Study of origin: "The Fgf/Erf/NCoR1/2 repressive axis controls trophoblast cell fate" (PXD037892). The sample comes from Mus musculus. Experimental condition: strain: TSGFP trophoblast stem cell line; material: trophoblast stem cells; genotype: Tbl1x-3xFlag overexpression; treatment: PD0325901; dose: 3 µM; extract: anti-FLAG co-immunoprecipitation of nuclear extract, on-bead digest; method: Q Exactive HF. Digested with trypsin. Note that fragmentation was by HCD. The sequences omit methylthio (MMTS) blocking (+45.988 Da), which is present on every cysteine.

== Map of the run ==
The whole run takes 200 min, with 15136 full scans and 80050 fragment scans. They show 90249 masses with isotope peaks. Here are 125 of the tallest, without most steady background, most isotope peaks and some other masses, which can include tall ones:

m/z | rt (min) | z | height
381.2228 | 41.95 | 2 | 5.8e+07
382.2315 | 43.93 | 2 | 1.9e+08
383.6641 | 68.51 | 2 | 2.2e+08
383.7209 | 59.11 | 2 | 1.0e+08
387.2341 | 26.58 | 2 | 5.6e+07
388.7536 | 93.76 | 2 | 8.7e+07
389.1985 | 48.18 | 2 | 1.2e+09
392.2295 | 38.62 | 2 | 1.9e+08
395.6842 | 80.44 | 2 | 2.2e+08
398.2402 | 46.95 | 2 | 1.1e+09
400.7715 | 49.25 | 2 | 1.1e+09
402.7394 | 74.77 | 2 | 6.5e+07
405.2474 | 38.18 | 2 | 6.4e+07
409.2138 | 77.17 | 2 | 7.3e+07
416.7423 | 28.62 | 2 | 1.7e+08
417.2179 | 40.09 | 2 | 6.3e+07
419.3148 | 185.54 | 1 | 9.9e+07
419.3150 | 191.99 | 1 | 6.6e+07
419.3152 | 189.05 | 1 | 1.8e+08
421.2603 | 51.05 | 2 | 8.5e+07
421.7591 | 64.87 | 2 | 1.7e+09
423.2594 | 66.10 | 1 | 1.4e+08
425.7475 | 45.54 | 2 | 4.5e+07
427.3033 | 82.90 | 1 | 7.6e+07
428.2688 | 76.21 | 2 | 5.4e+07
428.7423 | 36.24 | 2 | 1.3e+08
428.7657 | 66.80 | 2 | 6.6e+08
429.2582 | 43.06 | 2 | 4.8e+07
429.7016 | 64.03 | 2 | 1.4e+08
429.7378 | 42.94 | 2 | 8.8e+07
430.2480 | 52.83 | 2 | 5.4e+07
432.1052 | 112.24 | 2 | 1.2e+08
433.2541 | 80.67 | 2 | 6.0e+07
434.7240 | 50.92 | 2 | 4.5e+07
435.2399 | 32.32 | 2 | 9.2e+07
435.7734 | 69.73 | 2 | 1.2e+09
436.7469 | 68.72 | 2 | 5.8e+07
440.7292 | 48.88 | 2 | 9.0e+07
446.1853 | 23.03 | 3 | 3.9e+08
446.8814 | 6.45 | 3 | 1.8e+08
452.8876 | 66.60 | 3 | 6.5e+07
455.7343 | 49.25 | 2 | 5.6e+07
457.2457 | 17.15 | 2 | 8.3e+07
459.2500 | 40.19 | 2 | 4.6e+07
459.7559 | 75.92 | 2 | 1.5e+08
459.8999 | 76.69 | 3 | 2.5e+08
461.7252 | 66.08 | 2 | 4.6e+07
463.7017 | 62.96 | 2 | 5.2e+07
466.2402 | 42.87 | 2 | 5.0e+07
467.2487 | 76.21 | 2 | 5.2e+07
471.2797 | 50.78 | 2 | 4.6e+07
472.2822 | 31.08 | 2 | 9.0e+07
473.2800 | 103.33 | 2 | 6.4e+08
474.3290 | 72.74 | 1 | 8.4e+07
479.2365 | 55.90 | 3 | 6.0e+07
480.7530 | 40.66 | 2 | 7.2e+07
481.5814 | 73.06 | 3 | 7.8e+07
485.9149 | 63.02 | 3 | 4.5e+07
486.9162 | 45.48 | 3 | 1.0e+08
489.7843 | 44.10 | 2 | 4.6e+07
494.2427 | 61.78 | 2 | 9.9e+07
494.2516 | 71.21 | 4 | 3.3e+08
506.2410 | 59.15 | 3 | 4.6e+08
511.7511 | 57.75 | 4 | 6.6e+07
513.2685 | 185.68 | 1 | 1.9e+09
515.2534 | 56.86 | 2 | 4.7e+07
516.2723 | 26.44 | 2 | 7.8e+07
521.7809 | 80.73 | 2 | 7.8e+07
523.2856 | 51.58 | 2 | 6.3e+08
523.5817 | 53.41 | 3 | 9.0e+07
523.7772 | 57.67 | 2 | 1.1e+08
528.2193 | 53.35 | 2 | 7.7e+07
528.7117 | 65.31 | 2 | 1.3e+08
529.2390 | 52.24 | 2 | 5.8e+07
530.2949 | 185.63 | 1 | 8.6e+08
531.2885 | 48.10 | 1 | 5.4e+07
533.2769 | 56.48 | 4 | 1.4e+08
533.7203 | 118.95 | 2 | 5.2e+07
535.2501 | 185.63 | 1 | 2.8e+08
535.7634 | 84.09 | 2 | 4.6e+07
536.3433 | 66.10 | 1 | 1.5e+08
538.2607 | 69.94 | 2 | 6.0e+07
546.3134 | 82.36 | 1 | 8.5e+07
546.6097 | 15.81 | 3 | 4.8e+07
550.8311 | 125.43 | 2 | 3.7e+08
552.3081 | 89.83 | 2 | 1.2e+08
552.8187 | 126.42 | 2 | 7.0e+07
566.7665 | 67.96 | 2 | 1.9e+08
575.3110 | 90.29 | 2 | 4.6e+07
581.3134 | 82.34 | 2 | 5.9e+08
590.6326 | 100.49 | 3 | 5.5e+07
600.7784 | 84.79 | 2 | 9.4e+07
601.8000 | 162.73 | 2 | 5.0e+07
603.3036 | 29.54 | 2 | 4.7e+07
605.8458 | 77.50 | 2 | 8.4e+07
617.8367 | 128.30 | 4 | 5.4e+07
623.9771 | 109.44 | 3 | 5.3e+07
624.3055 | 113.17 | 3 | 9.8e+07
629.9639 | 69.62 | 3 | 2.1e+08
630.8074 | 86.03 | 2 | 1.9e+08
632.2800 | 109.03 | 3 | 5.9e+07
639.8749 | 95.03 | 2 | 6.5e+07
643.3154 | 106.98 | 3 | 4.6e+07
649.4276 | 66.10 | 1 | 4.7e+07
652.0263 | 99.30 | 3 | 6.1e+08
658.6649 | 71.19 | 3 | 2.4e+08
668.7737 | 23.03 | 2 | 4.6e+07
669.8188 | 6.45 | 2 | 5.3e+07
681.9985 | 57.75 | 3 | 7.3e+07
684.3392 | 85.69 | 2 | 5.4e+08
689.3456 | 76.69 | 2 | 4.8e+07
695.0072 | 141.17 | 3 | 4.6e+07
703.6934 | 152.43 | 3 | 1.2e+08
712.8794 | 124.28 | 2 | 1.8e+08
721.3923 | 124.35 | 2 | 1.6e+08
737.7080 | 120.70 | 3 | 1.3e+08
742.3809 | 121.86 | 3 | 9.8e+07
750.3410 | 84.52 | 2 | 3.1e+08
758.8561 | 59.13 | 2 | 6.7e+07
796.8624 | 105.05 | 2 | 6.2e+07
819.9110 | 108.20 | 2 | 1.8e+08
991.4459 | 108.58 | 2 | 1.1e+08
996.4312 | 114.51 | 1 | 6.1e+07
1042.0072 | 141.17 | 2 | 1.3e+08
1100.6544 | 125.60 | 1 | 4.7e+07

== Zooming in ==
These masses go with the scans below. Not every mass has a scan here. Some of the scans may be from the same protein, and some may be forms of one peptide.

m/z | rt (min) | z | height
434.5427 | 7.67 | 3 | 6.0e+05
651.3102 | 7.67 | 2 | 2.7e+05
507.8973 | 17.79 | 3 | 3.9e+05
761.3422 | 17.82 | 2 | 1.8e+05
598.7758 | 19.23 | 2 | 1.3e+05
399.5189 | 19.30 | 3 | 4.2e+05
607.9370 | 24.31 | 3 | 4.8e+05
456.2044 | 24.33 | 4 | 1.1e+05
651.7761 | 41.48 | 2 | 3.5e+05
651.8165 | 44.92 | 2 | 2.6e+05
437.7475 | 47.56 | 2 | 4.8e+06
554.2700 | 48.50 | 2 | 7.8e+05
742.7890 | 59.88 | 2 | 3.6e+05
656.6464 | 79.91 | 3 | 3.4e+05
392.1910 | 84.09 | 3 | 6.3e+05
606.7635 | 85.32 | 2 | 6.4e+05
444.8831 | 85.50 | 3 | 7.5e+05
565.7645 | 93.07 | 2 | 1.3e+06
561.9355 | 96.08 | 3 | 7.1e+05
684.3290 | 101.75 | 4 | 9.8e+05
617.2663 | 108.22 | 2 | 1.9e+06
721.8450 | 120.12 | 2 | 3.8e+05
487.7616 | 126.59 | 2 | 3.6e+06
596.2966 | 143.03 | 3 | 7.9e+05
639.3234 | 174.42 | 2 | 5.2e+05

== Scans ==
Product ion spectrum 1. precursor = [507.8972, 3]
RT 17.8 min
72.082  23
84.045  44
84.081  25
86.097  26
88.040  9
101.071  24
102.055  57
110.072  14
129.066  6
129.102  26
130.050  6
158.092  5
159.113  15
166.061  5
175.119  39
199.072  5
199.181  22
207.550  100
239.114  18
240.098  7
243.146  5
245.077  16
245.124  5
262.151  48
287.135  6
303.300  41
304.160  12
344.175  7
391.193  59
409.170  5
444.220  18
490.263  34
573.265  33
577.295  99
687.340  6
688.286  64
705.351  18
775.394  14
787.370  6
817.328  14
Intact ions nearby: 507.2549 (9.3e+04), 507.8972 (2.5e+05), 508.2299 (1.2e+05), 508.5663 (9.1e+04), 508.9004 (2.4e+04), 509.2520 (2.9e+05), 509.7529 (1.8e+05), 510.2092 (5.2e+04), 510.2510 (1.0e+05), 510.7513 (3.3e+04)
Proposed sequence: KGSGGGEDEQSVESR [99%]
Protein: G patch domain-containing protein 8 (Gpatch8, A2A6A1)
Matched peaks:
  72.082 immonium V
  84.045 immonium E-H2O
  84.081 immonium K-NH3
  88.040 immonium D
  101.071 immonium Q
  102.055 immonium E
  158.092 y1-NH3+
  175.119 y1+
  245.077 internal ED
  245.124 y2-NH3+
  262.151 y2+
  287.135 b7++
  344.175 y6-H2O++
  391.193 y3+
  409.170 b9++
  444.220 b6+
  490.263 y4+
  573.265 b7+
  577.295 y5+
  687.340 y6-H2O+
  688.286 b8+
  705.351 y6+
  817.328 b9+

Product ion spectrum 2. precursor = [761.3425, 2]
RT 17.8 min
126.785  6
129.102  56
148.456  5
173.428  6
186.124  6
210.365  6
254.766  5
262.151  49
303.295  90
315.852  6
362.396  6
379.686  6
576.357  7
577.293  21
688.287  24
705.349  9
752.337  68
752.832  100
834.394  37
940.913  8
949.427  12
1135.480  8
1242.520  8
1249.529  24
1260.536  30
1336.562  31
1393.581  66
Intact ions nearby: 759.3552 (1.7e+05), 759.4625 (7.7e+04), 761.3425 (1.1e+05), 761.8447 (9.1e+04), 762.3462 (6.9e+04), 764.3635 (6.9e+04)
Same neutral mass as scan 1, in a different charge state and at about the same time. Recurring here: scan 1's b8+, y2+, y5+ and y6+.
Proposed sequence: KGSGGGEDEQSVESR [99%]
Protein: G patch domain-containing protein 8 (Gpatch8, A2A6A1)
Matched peaks:
  186.124 b2+
  262.151 y2+
  577.293 y5+
  688.287 b8+
  705.349 y6+
  752.337 parent-H2O++
  752.832 parent-NH3++
  834.394 y7+
  949.427 y8+
  1135.480 y10+
  1242.520 b13-H2O+
  1249.529 y12+
  1260.536 b13+
  1336.562 y13+
  1393.581 y14+

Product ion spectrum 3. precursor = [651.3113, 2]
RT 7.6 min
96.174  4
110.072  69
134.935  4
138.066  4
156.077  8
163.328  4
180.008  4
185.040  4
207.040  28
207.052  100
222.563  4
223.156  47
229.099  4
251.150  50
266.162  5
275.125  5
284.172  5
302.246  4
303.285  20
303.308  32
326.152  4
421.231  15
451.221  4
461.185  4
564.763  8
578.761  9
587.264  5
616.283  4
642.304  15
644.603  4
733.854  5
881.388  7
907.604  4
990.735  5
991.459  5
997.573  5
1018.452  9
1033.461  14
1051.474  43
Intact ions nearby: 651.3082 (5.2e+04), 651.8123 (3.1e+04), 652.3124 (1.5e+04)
Proposed sequence: HLSQYHDHHK [90%]
Protein: Chromodomain-helicase-DNA-binding protein 1 (Chd1, P40201)
Matched peaks:
  110.072 immonium H
  223.156 a2+
  251.150 b2+
  266.162 y2-H2O+
  275.125 internal HH
  284.172 y2+
  421.231 y3+
  642.304 parent-H2O++
  881.388 b7+
  1018.452 b8+
  1033.461 y8-H2O+
  1051.474 y8+

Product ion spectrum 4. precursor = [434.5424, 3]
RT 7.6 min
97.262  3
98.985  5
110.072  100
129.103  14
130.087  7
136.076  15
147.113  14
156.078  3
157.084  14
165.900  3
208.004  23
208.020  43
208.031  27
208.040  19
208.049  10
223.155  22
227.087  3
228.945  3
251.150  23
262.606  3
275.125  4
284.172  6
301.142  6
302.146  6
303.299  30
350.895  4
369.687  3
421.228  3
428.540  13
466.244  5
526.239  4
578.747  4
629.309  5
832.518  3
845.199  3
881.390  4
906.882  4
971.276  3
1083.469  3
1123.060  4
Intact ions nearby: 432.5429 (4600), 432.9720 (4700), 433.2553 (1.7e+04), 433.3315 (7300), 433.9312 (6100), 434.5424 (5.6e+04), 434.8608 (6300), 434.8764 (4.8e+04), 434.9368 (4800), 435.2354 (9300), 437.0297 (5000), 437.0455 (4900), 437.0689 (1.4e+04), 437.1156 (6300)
Same neutral mass as scan 3, at another charge and at about the same time. Recurring here: that scan's b2+, b7+, y2+ and y3+.
Proposed sequence: HLSQYHDHHK [99%]
Protein: Chromodomain-helicase-DNA-binding protein 1 (Chd1, P40201)
Matched peaks:
  110.072 immonium H
  129.103 y1-H2O+
  130.087 y1-NH3+
  136.076 immonium Y
  147.113 y1+
  223.155 a2+
  251.150 b2+
  275.125 internal HH
  284.172 y2+
  421.228 y3+
  428.540 parent-H2O+++
  466.244 b4+
  526.239 y8++
  629.309 b5+
  881.390 b7+

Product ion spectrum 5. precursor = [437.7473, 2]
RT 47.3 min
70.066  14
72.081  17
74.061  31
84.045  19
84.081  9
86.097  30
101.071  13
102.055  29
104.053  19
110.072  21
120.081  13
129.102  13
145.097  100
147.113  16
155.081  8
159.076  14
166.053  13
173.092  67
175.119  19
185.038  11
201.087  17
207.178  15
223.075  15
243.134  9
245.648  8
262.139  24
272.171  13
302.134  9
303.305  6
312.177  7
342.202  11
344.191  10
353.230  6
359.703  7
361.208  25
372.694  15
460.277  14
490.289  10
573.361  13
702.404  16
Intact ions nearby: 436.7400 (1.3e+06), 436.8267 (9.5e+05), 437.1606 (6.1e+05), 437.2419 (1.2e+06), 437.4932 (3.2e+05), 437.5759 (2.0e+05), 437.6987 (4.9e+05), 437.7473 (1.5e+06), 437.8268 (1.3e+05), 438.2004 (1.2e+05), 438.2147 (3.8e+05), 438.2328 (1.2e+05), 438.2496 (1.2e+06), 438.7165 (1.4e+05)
Proposed sequence: TAELVVDK [99%]
Protein: Pre-mRNA-splicing factor 38A (Prpf38a, Q4FK66)
Matched peaks:
  72.081 immonium V
  74.061 a1+
  84.045 immonium E-H2O
  84.081 immonium K-NH3
  86.097 immonium L/I
  102.055 immonium E
  129.102 y1-H2O+
  145.097 a2+
  147.113 y1+
  155.081 b2-H2O+
  173.092 b2+
  201.087 internal AE
  243.134 internal EL
  262.139 y2+
  302.134 b3+
  342.202 internal ELV
  361.208 y3+
  460.277 y4+
  573.361 y5+
  702.404 y6+

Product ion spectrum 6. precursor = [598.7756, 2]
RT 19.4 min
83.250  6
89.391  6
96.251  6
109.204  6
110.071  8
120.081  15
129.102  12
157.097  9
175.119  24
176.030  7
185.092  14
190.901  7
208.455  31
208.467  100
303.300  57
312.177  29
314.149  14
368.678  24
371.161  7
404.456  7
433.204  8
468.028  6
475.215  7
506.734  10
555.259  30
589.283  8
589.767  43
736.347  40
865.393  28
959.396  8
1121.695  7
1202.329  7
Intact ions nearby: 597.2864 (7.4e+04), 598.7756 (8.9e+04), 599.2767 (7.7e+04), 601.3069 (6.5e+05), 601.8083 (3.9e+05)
Proposed sequence: SPFEHSAEHR [99%]
Protein: Chromodomain-helicase-DNA-binding protein 1 (Chd1, P40201)
Matched peaks:
  110.071 immonium H
  120.081 immonium F
  157.097 a2+
  175.119 y1+
  185.092 b2+
  312.177 y2+
  314.149 b3-H2O+
  368.678 y6++
  506.734 y8++
  555.259 y9++
  589.767 parent-H2O++
  736.347 y6+
  865.393 y7+

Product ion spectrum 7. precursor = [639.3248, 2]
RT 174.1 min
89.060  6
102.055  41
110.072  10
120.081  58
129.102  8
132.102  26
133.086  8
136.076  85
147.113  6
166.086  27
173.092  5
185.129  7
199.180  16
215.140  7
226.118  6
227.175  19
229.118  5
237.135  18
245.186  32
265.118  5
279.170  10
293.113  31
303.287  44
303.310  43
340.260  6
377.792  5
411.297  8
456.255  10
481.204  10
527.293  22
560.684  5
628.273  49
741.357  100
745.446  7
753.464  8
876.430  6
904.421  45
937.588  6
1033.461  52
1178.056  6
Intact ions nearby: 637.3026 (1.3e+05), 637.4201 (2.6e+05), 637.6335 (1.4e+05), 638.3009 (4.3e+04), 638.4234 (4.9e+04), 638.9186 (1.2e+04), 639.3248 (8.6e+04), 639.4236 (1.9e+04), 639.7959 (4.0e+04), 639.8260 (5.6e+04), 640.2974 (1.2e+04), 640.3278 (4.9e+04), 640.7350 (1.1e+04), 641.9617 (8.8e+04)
Proposed sequence: HVDEFIYELL [99%]
Protein: Pre-mRNA-splicing factor 38A (Prpf38a, Q4FK66)
Matched peaks:
  102.055 immonium E
  110.072 immonium H
  120.081 immonium F
  132.102 y1+
  136.076 immonium Y
  227.175 y2-H2O+
  237.135 b2+
  245.186 y2+
  265.118 internal YE-CO
  293.113 internal YE
  481.204 b4+
  628.273 b5+
  741.357 b6+
  876.430 a7+
  904.421 b7+
  1033.461 b8+

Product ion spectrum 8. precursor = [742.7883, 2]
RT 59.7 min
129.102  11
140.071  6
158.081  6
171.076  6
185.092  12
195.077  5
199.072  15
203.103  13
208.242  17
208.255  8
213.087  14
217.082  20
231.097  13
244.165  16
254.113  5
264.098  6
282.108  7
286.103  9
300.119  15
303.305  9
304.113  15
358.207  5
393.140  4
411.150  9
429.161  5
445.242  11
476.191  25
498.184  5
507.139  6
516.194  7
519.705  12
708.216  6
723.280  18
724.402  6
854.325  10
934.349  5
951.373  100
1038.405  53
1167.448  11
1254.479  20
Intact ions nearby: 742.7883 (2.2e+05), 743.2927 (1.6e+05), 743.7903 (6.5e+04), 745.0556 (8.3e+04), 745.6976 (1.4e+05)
Proposed sequence: ETSESPMCESNPK [99%]
Protein: G patch domain-containing protein 8 (Gpatch8, A2A6A1)
Matched peaks:
  129.102 y1-H2O+
  185.092 internal SP
  199.072 internal SE-H2O
  203.103 a2+
  213.087 b2-H2O+
  217.082 internal SE
  231.097 b2+
  244.165 y2+
  286.103 internal SES-H2O
  300.119 b3-H2O+
  304.113 internal SES
  358.207 y3+
  429.161 b4-H2O+
  445.242 y4+
  476.191 y8++
  507.139 internal PMCE
  516.194 b5-H2O+
  519.705 y9++
  708.216 internal PMCESN
  723.280 y6+
  854.325 y7+
  934.349 y8-NH3+
  951.373 y8+
  1038.405 y9+
  1167.448 y10+
  1254.479 y11+

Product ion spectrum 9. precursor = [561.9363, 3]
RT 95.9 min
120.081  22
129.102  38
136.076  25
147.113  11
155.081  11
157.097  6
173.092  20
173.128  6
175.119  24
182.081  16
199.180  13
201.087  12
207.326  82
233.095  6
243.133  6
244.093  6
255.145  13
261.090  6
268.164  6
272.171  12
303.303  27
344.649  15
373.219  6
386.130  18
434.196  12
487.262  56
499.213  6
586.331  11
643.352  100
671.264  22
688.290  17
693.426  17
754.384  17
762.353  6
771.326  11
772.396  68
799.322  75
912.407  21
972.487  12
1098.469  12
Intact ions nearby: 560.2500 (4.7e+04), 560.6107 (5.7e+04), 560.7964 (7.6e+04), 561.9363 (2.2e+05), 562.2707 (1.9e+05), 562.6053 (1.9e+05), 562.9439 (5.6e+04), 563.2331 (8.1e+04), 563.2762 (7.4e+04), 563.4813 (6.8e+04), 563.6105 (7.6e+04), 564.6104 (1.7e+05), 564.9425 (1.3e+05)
Proposed sequence: VCHLGDQLEGVNTPR [99%]
Protein: Exocyst complex component 5 (Exoc5, Q3TPX4)
Matched peaks:
  129.102 internal GV-CO
  157.097 internal GV
  175.119 y1+
  243.133 internal LE
  244.093 internal DQ
  255.145 y2-NH3+
  272.171 y2+
  373.219 y3+
  386.130 b3+
  487.262 y4+
  499.213 b4+
  586.331 y5+
  643.352 y6+
  671.264 b6+
  754.384 y7-H2O+
  771.326 a7+
  772.396 y7+
  799.322 b7+
  912.407 b8+
  1098.469 b10+

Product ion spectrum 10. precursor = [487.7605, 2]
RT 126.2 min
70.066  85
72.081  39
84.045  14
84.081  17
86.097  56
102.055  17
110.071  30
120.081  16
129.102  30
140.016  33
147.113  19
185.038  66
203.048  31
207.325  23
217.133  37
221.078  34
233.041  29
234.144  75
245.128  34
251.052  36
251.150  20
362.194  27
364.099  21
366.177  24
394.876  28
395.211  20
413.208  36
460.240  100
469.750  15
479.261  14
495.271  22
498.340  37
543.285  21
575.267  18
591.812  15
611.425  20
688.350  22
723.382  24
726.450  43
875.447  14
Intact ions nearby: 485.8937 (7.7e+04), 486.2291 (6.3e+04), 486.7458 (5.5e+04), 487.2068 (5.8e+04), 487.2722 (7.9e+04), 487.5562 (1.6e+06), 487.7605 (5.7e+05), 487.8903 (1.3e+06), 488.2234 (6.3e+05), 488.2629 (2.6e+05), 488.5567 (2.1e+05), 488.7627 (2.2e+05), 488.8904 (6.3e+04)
Proposed sequence: VCDIILPR [99%]
Protein: Pre-mRNA-splicing factor 38A (Prpf38a, Q4FK66)
Matched peaks:
  70.066 immonium P
  72.081 immonium V
  86.097 immonium L/I
  221.078 a2+
  364.099 b3+
  498.340 y4+
  611.425 y5+
  726.450 y6+
  875.447 y7+

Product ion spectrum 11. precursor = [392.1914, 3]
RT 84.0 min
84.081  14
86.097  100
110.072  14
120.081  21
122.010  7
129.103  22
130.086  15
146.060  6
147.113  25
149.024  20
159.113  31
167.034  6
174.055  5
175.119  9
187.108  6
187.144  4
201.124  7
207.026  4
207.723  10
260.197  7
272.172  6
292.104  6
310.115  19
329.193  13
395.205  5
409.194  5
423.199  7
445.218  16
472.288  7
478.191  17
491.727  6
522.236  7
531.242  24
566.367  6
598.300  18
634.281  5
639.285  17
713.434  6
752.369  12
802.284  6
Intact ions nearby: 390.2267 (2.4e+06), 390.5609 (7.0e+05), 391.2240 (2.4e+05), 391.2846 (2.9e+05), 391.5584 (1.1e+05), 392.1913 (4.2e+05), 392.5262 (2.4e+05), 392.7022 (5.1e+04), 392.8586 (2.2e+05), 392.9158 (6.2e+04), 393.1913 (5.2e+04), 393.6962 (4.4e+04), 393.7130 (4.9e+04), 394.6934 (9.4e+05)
Proposed sequence: IGDHITECLK [99%]
Protein: Chromodomain-helicase-DNA-binding protein 1 (Chd1, P40201)
Matched peaks:
  84.081 immonium K-NH3
  86.097 immonium L/I
  110.072 immonium H
  129.103 y1-H2O+
  130.086 y1-NH3+
  147.113 y1+
  260.197 y2+
  310.115 internal GDH
  395.205 a4+
  409.194 y3+
  423.199 b4+
  445.218 y7++
  522.236 y9-H2O++
  531.242 y9++
  639.285 y5+
  752.369 y6+

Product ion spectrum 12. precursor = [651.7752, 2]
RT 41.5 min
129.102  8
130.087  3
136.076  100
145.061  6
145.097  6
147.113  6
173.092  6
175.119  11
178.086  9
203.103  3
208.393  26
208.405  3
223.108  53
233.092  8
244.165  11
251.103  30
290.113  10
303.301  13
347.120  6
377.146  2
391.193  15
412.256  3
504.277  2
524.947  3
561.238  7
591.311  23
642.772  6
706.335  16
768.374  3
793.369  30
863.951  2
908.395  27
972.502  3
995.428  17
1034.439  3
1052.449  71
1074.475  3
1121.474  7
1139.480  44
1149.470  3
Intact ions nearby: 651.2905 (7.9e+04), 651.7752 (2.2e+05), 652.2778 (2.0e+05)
Proposed sequence: YSGSDSDSISER [99%]
Protein: Chromodomain-helicase-DNA-binding protein 1 (Chd1, P40201)
Matched peaks:
  136.076 immonium Y
  145.061 internal SG
  175.119 y1+
  223.108 a2+
  233.092 b2-H2O+
  251.103 b2+
  290.113 b3-H2O+
  347.120 internal SGSD
  377.146 b4-H2O+
  391.193 y3+
  504.277 y4+
  561.238 y11-H2O++
  591.311 y5+
  642.772 parent-H2O++
  706.335 y6+
  793.369 y7+
  908.395 y8+
  995.428 y9+
  1034.439 y10-H2O+
  1052.449 y10+
  1121.474 y11-H2O+
  1139.480 y11+

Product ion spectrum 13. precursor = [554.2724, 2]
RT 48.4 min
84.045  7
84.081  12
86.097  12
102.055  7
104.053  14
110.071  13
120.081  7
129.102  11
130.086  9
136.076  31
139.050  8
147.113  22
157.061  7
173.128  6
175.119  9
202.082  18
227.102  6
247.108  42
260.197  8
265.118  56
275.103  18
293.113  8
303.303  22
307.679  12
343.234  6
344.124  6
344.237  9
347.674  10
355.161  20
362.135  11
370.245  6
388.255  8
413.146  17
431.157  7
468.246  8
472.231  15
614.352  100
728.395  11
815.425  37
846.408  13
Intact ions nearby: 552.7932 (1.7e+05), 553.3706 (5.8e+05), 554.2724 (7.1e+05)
Proposed sequence: EYSNPEQIK [90%]
Protein: Chromodomain-helicase-DNA-binding protein 1 (Chd1, P40201)
Matched peaks:
  84.045 immonium E-H2O
  84.081 immonium K-NH3
  86.097 immonium L/I
  102.055 a1+
  129.102 y1-H2O+
  130.086 y1-NH3+
  136.076 immonium Y
  147.113 y1+
  202.082 internal SN
  227.102 internal PE
  260.197 y2+
  265.118 a2+
  275.103 b2-H2O+
  293.113 b2+
  307.679 y5++
  355.161 internal PEQ
  362.135 b3-H2O+
  370.245 y3-H2O+
  388.255 y3+
  468.246 internal PEQI
  614.352 y5+
  728.395 y6+
  815.425 y7+

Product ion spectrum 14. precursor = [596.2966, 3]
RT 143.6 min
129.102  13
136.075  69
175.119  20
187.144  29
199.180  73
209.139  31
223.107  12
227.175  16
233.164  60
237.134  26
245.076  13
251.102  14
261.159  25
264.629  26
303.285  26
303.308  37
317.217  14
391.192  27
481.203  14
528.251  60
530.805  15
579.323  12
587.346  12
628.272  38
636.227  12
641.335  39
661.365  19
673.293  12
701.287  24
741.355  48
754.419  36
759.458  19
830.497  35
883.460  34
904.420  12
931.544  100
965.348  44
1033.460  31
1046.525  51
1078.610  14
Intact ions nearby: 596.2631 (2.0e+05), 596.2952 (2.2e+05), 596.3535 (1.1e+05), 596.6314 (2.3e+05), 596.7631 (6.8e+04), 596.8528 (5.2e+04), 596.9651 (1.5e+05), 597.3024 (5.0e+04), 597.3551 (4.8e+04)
Against scan 7, this peptide measures about 509.23 Da heavier. Recurring here: that scan's b2+, b4+, b5+, b6+, b7+ and b8+. Shifted by that mass: that scan's y1+ to 641.335 (y5+ here), y2+ to 754.419 (y6+ here).
Proposed sequence: HVDEFIYELLHSER [99%]
Protein: Pre-mRNA-splicing factor 38A (Prpf38a, Q4FK66)
Matched peaks:
  136.075 immonium Y
  175.119 y1+
  199.180 internal LL-CO
  209.139 a2+
  227.175 internal LL
  237.134 b2+
  245.076 internal DE
  264.629 y4++
  391.192 y3+
  481.203 b4+
  528.251 y4+
  628.272 b5+
  641.335 y5+
  741.355 b6+
  754.419 y6+
  883.460 y7+
  904.420 b7+
  1033.460 b8+
  1046.525 y8+
Likely co-fragmented peptide: LFTAESLIGLK/2 at m/z 596.35, with b2+ 261.159, y3+ 317.217, y7+ 759.458, y8+ 830.497, y9+ 931.544, y10+ 1078.610

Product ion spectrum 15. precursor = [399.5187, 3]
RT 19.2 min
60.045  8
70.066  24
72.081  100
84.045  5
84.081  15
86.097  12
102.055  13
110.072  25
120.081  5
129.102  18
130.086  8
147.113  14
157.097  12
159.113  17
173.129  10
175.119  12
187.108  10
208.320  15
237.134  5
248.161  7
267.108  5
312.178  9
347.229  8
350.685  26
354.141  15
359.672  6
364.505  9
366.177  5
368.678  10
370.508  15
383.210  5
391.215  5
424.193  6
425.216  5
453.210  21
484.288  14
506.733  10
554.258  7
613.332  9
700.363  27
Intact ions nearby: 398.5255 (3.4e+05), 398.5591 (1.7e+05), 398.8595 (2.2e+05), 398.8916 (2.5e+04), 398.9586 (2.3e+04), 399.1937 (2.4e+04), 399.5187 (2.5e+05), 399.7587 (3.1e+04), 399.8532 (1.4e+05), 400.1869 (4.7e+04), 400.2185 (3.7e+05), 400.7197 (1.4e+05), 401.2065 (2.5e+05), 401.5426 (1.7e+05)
Same neutral mass as scan 6, in a different charge state and at about the same time. The peaks in common include that scan's y1+, y2+, y6++ and y8++.
Proposed sequence: SPFEHSAEHR [90%]
Protein: Chromodomain-helicase-DNA-binding protein 1 (Chd1, P40201)
Matched peaks:
  60.045 a1+
  70.066 immonium P
  84.045 immonium E-H2O
  102.055 immonium E
  110.072 immonium H
  120.081 immonium F
  157.097 a2+
  175.119 y1+
  312.178 y2+
  354.141 internal EHS
  359.672 y6-H2O++
  368.678 y6++
  370.508 y9+++
  424.193 y3-NH3+
  506.733 y8++

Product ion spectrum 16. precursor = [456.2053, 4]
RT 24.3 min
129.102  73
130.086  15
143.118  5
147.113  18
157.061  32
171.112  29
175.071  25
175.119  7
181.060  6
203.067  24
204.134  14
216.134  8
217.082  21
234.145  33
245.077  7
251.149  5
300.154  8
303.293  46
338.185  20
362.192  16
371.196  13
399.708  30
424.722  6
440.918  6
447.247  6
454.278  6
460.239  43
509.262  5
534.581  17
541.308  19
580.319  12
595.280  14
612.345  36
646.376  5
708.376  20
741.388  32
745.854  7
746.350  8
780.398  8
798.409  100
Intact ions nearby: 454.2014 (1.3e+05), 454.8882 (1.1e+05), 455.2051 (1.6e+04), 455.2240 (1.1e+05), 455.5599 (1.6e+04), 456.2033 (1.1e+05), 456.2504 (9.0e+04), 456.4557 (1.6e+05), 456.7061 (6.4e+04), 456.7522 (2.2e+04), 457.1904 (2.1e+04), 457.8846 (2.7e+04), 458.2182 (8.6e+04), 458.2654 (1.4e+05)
Proposed sequence: SDEDDDKLNDSKPESK [90%]
Protein: Chromodomain-helicase-DNA-binding protein 1 (Chd1, P40201)
Matched peaks:
  129.102 y1-H2O+
  130.086 y1-NH3+
  147.113 y1+
  175.071 a2+
  203.067 b2+
  216.134 y2-H2O+
  234.145 y2+
  338.185 y6++
  460.239 y4+
  509.262 y9++
  745.854 y13++
  746.350 y13++ isotope
Likely co-fragmented peptide: LGEASHLGK/2 at m/z 456.25, with b2+ 171.112, y2+ 204.134, b3+ 300.154, y4+ 454.278, y5+ 541.308, b6+ 595.280, y6+ 612.345, y7+ 741.388, y8+ 798.409

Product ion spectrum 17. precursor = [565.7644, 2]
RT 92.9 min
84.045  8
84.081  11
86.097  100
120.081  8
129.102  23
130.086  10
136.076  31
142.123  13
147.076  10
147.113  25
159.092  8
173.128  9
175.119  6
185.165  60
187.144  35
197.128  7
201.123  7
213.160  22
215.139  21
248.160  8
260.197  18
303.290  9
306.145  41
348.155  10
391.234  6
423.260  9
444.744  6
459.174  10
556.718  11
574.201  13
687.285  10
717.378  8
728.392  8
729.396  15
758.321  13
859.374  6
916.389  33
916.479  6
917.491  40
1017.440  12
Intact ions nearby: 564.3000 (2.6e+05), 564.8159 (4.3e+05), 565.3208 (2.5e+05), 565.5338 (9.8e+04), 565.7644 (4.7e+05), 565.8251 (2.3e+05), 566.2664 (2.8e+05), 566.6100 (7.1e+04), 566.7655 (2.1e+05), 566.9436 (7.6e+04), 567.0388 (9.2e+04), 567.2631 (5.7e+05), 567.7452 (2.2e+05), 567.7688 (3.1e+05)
Proposed sequence: LTGTAIDCYK [99%]
Protein: Pre-mRNA-splicing factor 38A (Prpf38a, Q4FK66)
Matched peaks:
  84.081 immonium K-NH3
  86.097 immonium L/I
  129.102 y1-H2O+
  130.086 y1-NH3+
  136.076 immonium Y
  147.113 y1+
  187.144 a2+
  197.128 b2-H2O+
  215.139 b2+
  459.174 y3+
  574.201 y4+
  687.285 y5+
  758.321 y6+
  859.374 y7+
  916.389 y8+
  1017.440 y9+

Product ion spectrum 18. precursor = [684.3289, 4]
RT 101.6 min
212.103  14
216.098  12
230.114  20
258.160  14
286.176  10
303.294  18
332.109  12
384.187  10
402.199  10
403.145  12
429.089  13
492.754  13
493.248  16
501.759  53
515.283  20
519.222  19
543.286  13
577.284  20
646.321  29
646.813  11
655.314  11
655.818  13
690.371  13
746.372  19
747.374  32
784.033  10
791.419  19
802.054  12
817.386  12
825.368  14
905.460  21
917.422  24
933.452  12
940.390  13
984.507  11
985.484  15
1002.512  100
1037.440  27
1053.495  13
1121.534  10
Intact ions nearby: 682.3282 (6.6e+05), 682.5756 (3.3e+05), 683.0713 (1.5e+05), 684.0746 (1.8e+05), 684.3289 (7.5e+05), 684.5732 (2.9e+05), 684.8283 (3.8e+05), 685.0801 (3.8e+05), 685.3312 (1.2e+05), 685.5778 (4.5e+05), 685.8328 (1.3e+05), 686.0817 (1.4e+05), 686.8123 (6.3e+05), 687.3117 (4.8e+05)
Proposed sequence: unassigned

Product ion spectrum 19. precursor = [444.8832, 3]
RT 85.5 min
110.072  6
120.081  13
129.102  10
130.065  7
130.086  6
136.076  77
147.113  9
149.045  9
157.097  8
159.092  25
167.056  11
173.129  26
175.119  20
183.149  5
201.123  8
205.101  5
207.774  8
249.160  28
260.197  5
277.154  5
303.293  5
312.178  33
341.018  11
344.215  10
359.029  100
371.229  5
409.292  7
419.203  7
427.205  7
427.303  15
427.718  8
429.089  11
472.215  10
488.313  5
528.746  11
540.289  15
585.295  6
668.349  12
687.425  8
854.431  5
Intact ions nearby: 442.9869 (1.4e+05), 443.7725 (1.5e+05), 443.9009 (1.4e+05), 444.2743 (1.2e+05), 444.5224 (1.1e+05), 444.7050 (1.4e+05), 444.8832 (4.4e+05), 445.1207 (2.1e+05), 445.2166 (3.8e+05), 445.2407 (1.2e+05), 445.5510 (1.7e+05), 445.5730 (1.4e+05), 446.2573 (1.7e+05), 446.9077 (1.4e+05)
Proposed sequence: YLSDWQLDHR [99%]
Protein: Chromodomain-helicase-DNA-binding protein 1 (Chd1, P40201)
Matched peaks:
  110.072 immonium H
  136.076 immonium Y
  159.092 immonium W
  173.129 internal LS-CO
  175.119 y1+
  201.123 internal LS
  205.101 y3-H2O++
  249.160 a2+
  277.154 b2+
  312.178 y2+
  419.203 y6-NH3++
  427.205 y3+
  427.718 y6++
  528.746 y8++
  540.289 y4+
  585.295 y9++
  668.349 y5+
  854.431 y6+

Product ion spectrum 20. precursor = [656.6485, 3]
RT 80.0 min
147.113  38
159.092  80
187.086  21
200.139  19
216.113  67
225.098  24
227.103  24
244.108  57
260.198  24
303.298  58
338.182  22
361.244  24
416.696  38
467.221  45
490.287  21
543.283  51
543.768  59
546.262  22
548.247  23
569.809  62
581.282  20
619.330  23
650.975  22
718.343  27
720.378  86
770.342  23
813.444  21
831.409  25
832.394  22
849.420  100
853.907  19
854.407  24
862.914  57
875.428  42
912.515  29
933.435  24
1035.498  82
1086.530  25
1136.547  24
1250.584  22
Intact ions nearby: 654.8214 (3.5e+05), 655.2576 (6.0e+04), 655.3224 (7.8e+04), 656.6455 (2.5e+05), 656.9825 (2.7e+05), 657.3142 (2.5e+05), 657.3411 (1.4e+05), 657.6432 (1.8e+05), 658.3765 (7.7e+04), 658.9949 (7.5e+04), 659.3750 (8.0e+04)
Proposed sequence: GWSHIHNTWETEETLK [99%]
Protein: Chromodomain-helicase-DNA-binding protein 1 (Chd1, P40201)
Matched peaks:
  147.113 y1+
  159.092 immonium W
  216.113 a2+
  225.098 internal SH
  244.108 b2+
  260.198 y2+
  338.182 internal SHI
  361.244 y3+
  416.696 b7++
  467.221 b8++
  490.287 y4+
  581.282 b5+
  619.330 y5+
  650.975 parent-NH3+++
  718.343 b6+
  720.378 y6+
  831.409 y7-H2O+
  849.420 y7+
  853.907 y14-H2O++
  854.407 y14-NH3++
  862.914 y14++
  933.435 b8+
  1035.498 y8+
  1136.547 y9+
  1250.584 y10+

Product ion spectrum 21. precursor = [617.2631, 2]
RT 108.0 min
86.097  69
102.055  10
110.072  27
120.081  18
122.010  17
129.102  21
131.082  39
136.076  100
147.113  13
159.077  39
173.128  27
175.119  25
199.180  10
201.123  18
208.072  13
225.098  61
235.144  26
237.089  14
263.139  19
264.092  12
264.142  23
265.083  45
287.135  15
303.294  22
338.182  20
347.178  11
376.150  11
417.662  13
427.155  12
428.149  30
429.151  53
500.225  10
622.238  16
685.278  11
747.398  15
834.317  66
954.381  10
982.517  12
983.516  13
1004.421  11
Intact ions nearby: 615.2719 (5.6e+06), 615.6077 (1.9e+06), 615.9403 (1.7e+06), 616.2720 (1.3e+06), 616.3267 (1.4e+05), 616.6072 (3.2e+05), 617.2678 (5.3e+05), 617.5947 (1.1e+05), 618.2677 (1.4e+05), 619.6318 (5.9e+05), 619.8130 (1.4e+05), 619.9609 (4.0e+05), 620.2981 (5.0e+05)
Proposed sequence: SAAGLPDYYCK [90%]
Protein: Chromodomain-helicase-DNA-binding protein 1 (Chd1, P40201)
Matched peaks:
  86.097 immonium L/I
  129.102 y1-H2O+
  131.082 a2+
  136.076 immonium Y
  147.113 y1+
  159.077 b2+
  287.135 b4+
  376.150 internal PDY
  417.662 y6++
  622.238 y4+
  834.317 y6+
  1004.421 y8+

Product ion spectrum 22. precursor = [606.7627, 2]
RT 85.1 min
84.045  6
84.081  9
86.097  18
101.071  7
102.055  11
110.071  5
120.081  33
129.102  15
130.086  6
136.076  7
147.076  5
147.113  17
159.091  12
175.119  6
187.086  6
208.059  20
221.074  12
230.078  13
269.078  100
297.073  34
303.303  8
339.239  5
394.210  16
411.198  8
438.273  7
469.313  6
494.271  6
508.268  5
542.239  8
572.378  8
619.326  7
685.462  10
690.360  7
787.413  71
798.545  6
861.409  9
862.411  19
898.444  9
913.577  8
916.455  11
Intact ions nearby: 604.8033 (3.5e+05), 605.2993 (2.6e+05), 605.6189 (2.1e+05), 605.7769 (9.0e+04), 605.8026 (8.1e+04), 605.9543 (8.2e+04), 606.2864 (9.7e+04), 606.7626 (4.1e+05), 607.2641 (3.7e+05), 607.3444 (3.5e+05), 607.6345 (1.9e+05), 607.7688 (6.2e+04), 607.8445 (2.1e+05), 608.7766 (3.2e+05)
Proposed sequence: CFEPANQMVK [99%]
Protein: Tubulin alpha-1A chain (Tuba1a, P68369) (or a close relative)
Matched peaks:
  84.045 immonium E-H2O
  84.081 immonium K-NH3
  101.071 immonium Q
  102.055 immonium E
  120.081 immonium F
  129.102 y1-H2O+
  130.086 y1-NH3+
  147.113 y1+
  269.078 a2+
  297.073 b2+
  394.210 y7++
  411.198 internal PANQ
  542.239 internal PANQM
  619.326 y5+
  690.360 y6+
  787.413 y7+
  898.444 y8-H2O+
  916.455 y8+

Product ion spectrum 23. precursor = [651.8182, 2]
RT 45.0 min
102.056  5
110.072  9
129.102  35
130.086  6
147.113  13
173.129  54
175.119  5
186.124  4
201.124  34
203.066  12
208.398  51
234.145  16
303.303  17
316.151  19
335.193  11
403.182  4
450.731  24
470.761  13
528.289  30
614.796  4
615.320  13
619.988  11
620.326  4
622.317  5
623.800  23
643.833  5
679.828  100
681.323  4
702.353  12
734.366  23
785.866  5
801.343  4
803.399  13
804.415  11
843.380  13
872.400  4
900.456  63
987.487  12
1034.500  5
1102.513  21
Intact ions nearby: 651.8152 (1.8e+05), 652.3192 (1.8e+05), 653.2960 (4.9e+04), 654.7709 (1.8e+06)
Proposed sequence: SLDSPTSSPGAGAR [99%]
Protein: GEM-interacting protein (Gmip, Q6PGG2)
Matched peaks:
  173.129 a2+
  175.119 y1+
  201.124 b2+
  203.066 internal DS
  316.151 b3+
  403.182 b4+
  450.731 y10++
  528.289 y6+
  615.320 y7+
  702.353 y8+
  803.399 y9+
  872.400 b9+
  900.456 y10+
  987.487 y11+
  1102.513 y12+

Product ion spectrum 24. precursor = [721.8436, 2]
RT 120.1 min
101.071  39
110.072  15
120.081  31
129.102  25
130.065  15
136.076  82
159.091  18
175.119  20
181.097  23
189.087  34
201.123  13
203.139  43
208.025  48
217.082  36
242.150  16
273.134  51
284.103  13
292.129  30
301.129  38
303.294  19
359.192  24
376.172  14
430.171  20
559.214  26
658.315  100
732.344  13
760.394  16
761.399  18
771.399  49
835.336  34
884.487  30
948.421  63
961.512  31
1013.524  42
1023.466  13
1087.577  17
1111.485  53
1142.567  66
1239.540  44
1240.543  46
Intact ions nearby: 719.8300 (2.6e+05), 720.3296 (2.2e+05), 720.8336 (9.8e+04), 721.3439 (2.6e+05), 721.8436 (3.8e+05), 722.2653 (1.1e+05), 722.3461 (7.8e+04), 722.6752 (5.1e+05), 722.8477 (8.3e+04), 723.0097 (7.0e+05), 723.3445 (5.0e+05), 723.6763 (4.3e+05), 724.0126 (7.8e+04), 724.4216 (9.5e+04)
Proposed sequence: NWEEIIPEEQR [90%]
Protein: Chromodomain-helicase-DNA-binding protein 1 (Chd1, P40201)
Matched peaks:
  101.071 immonium Q
  159.091 immonium W
  175.119 y1+
  273.134 a2+
  284.103 b2-NH3+
  301.129 b2+
  430.171 b3+
  559.214 b4+
  658.315 y5+
  771.399 y6+
  884.487 y7+
  1013.524 y8+
  1142.567 y9+

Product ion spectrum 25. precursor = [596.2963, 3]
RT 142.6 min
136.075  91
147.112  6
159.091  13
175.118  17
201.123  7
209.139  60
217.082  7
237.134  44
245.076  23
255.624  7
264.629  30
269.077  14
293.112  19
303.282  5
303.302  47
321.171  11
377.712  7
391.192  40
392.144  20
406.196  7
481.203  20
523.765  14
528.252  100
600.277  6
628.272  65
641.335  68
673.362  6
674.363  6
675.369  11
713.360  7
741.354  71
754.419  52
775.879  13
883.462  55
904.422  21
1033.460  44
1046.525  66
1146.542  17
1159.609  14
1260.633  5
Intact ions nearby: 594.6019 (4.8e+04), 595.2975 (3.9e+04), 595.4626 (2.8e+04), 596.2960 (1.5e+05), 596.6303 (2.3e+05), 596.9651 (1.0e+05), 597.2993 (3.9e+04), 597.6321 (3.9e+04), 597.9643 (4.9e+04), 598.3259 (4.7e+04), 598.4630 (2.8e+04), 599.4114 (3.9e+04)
The same precursor as scan 14. Shared peaks include that scan's y1+, y3+, y4+, y4++, y5+, y6+, y7+ and y8+.
Proposed sequence: HVDEFIYELLHSER [99%]
Protein: Pre-mRNA-splicing factor 38A (Prpf38a, Q4FK66)
Matched peaks:
  136.075 immonium Y
  175.118 y1+
  209.139 a2+
  217.082 internal SE
  237.134 b2+
  245.076 internal DE
  255.624 y4-H2O++
  264.629 y4++
  293.112 internal YE
  321.171 y5++
  377.712 y6++
  391.192 y3+
  392.144 internal DEF
  406.196 internal IYE
  481.203 b4+
  523.765 y8++
  528.252 y4+
  600.277 a5+
  628.272 b5+
  641.335 y5+
  713.360 a6+
  741.354 b6+
  754.419 y6+
  775.879 y12++
  883.462 y7+
  904.422 b7+
  1033.460 b8+
  1046.525 y8+
  1146.542 b9+
  1159.609 y9+

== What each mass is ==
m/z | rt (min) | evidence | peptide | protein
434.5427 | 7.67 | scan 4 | HLSQYHDHHK | Chd1
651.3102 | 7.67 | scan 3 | HLSQYHDHHK | Chd1
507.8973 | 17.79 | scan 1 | KGSGGGEDEQSVESR | Gpatch8
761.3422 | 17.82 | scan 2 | KGSGGGEDEQSVESR | Gpatch8
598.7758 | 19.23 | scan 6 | SPFEHSAEHR | Chd1
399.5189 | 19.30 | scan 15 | SPFEHSAEHR | Chd1
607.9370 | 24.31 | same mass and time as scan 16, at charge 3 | SDEDDDKLNDSKPESK | Chd1
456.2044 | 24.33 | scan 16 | SDEDDDKLNDSKPESK | Chd1
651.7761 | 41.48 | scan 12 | YSGSDSDSISER | Chd1
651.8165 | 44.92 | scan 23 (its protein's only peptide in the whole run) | SLDSPTSSPGAGAR | Gmip (rests on one peptide)
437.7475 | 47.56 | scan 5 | TAELVVDK | Prpf38a
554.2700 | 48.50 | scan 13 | EYSNPEQIK | Chd1
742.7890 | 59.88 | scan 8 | ETSESPMCESNPK | Gpatch8
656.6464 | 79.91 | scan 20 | GWSHIHNTWETEETLK | Chd1
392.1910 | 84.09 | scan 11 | IGDHITECLK | Chd1
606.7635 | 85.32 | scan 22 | CFEPANQMVK | Tuba1a (or a close relative)
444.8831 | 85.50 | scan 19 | YLSDWQLDHR | Chd1
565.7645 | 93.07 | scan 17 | LTGTAIDCYK | Prpf38a
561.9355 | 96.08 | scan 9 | VCHLGDQLEGVNTPR | Exoc5
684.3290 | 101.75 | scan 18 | unlabelled | -
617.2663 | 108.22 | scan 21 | SAAGLPDYYCK | Chd1
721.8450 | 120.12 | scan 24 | NWEEIIPEEQR | Chd1
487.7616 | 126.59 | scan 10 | VCDIILPR | Prpf38a
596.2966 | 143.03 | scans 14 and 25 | HVDEFIYELLHSER | Prpf38a
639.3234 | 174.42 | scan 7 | HVDEFIYELL | Prpf38a

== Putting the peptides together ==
- Scans 1, 2 and 8: 2 peptides of G patch domain-containing protein 8 (Gpatch8, A2A6A1). These scans cover residues 484-511 of its 1505 residues.
- Scans 3, 4, 6, 11, 12, 13, 15, 16, 19, 20, 21 and 24: 10 peptides of Chromodomain-helicase-DNA-binding protein 1 (Chd1, P40201). These scans cover residues 322-337, 400-410, 1040-1050, 1093-1104, 1363-1378, 1454-1472, 1550-1559, 1661-1670 and 1690-1699 of its 1711 residues.
- Scans 5, 7, 10, 14, 17 and 25: 5 peptides of Pre-mRNA-splicing factor 38A (Prpf38a, Q4FK66). These scans cover residues 43-50, 109-118 and 143-164 of its 312 residues.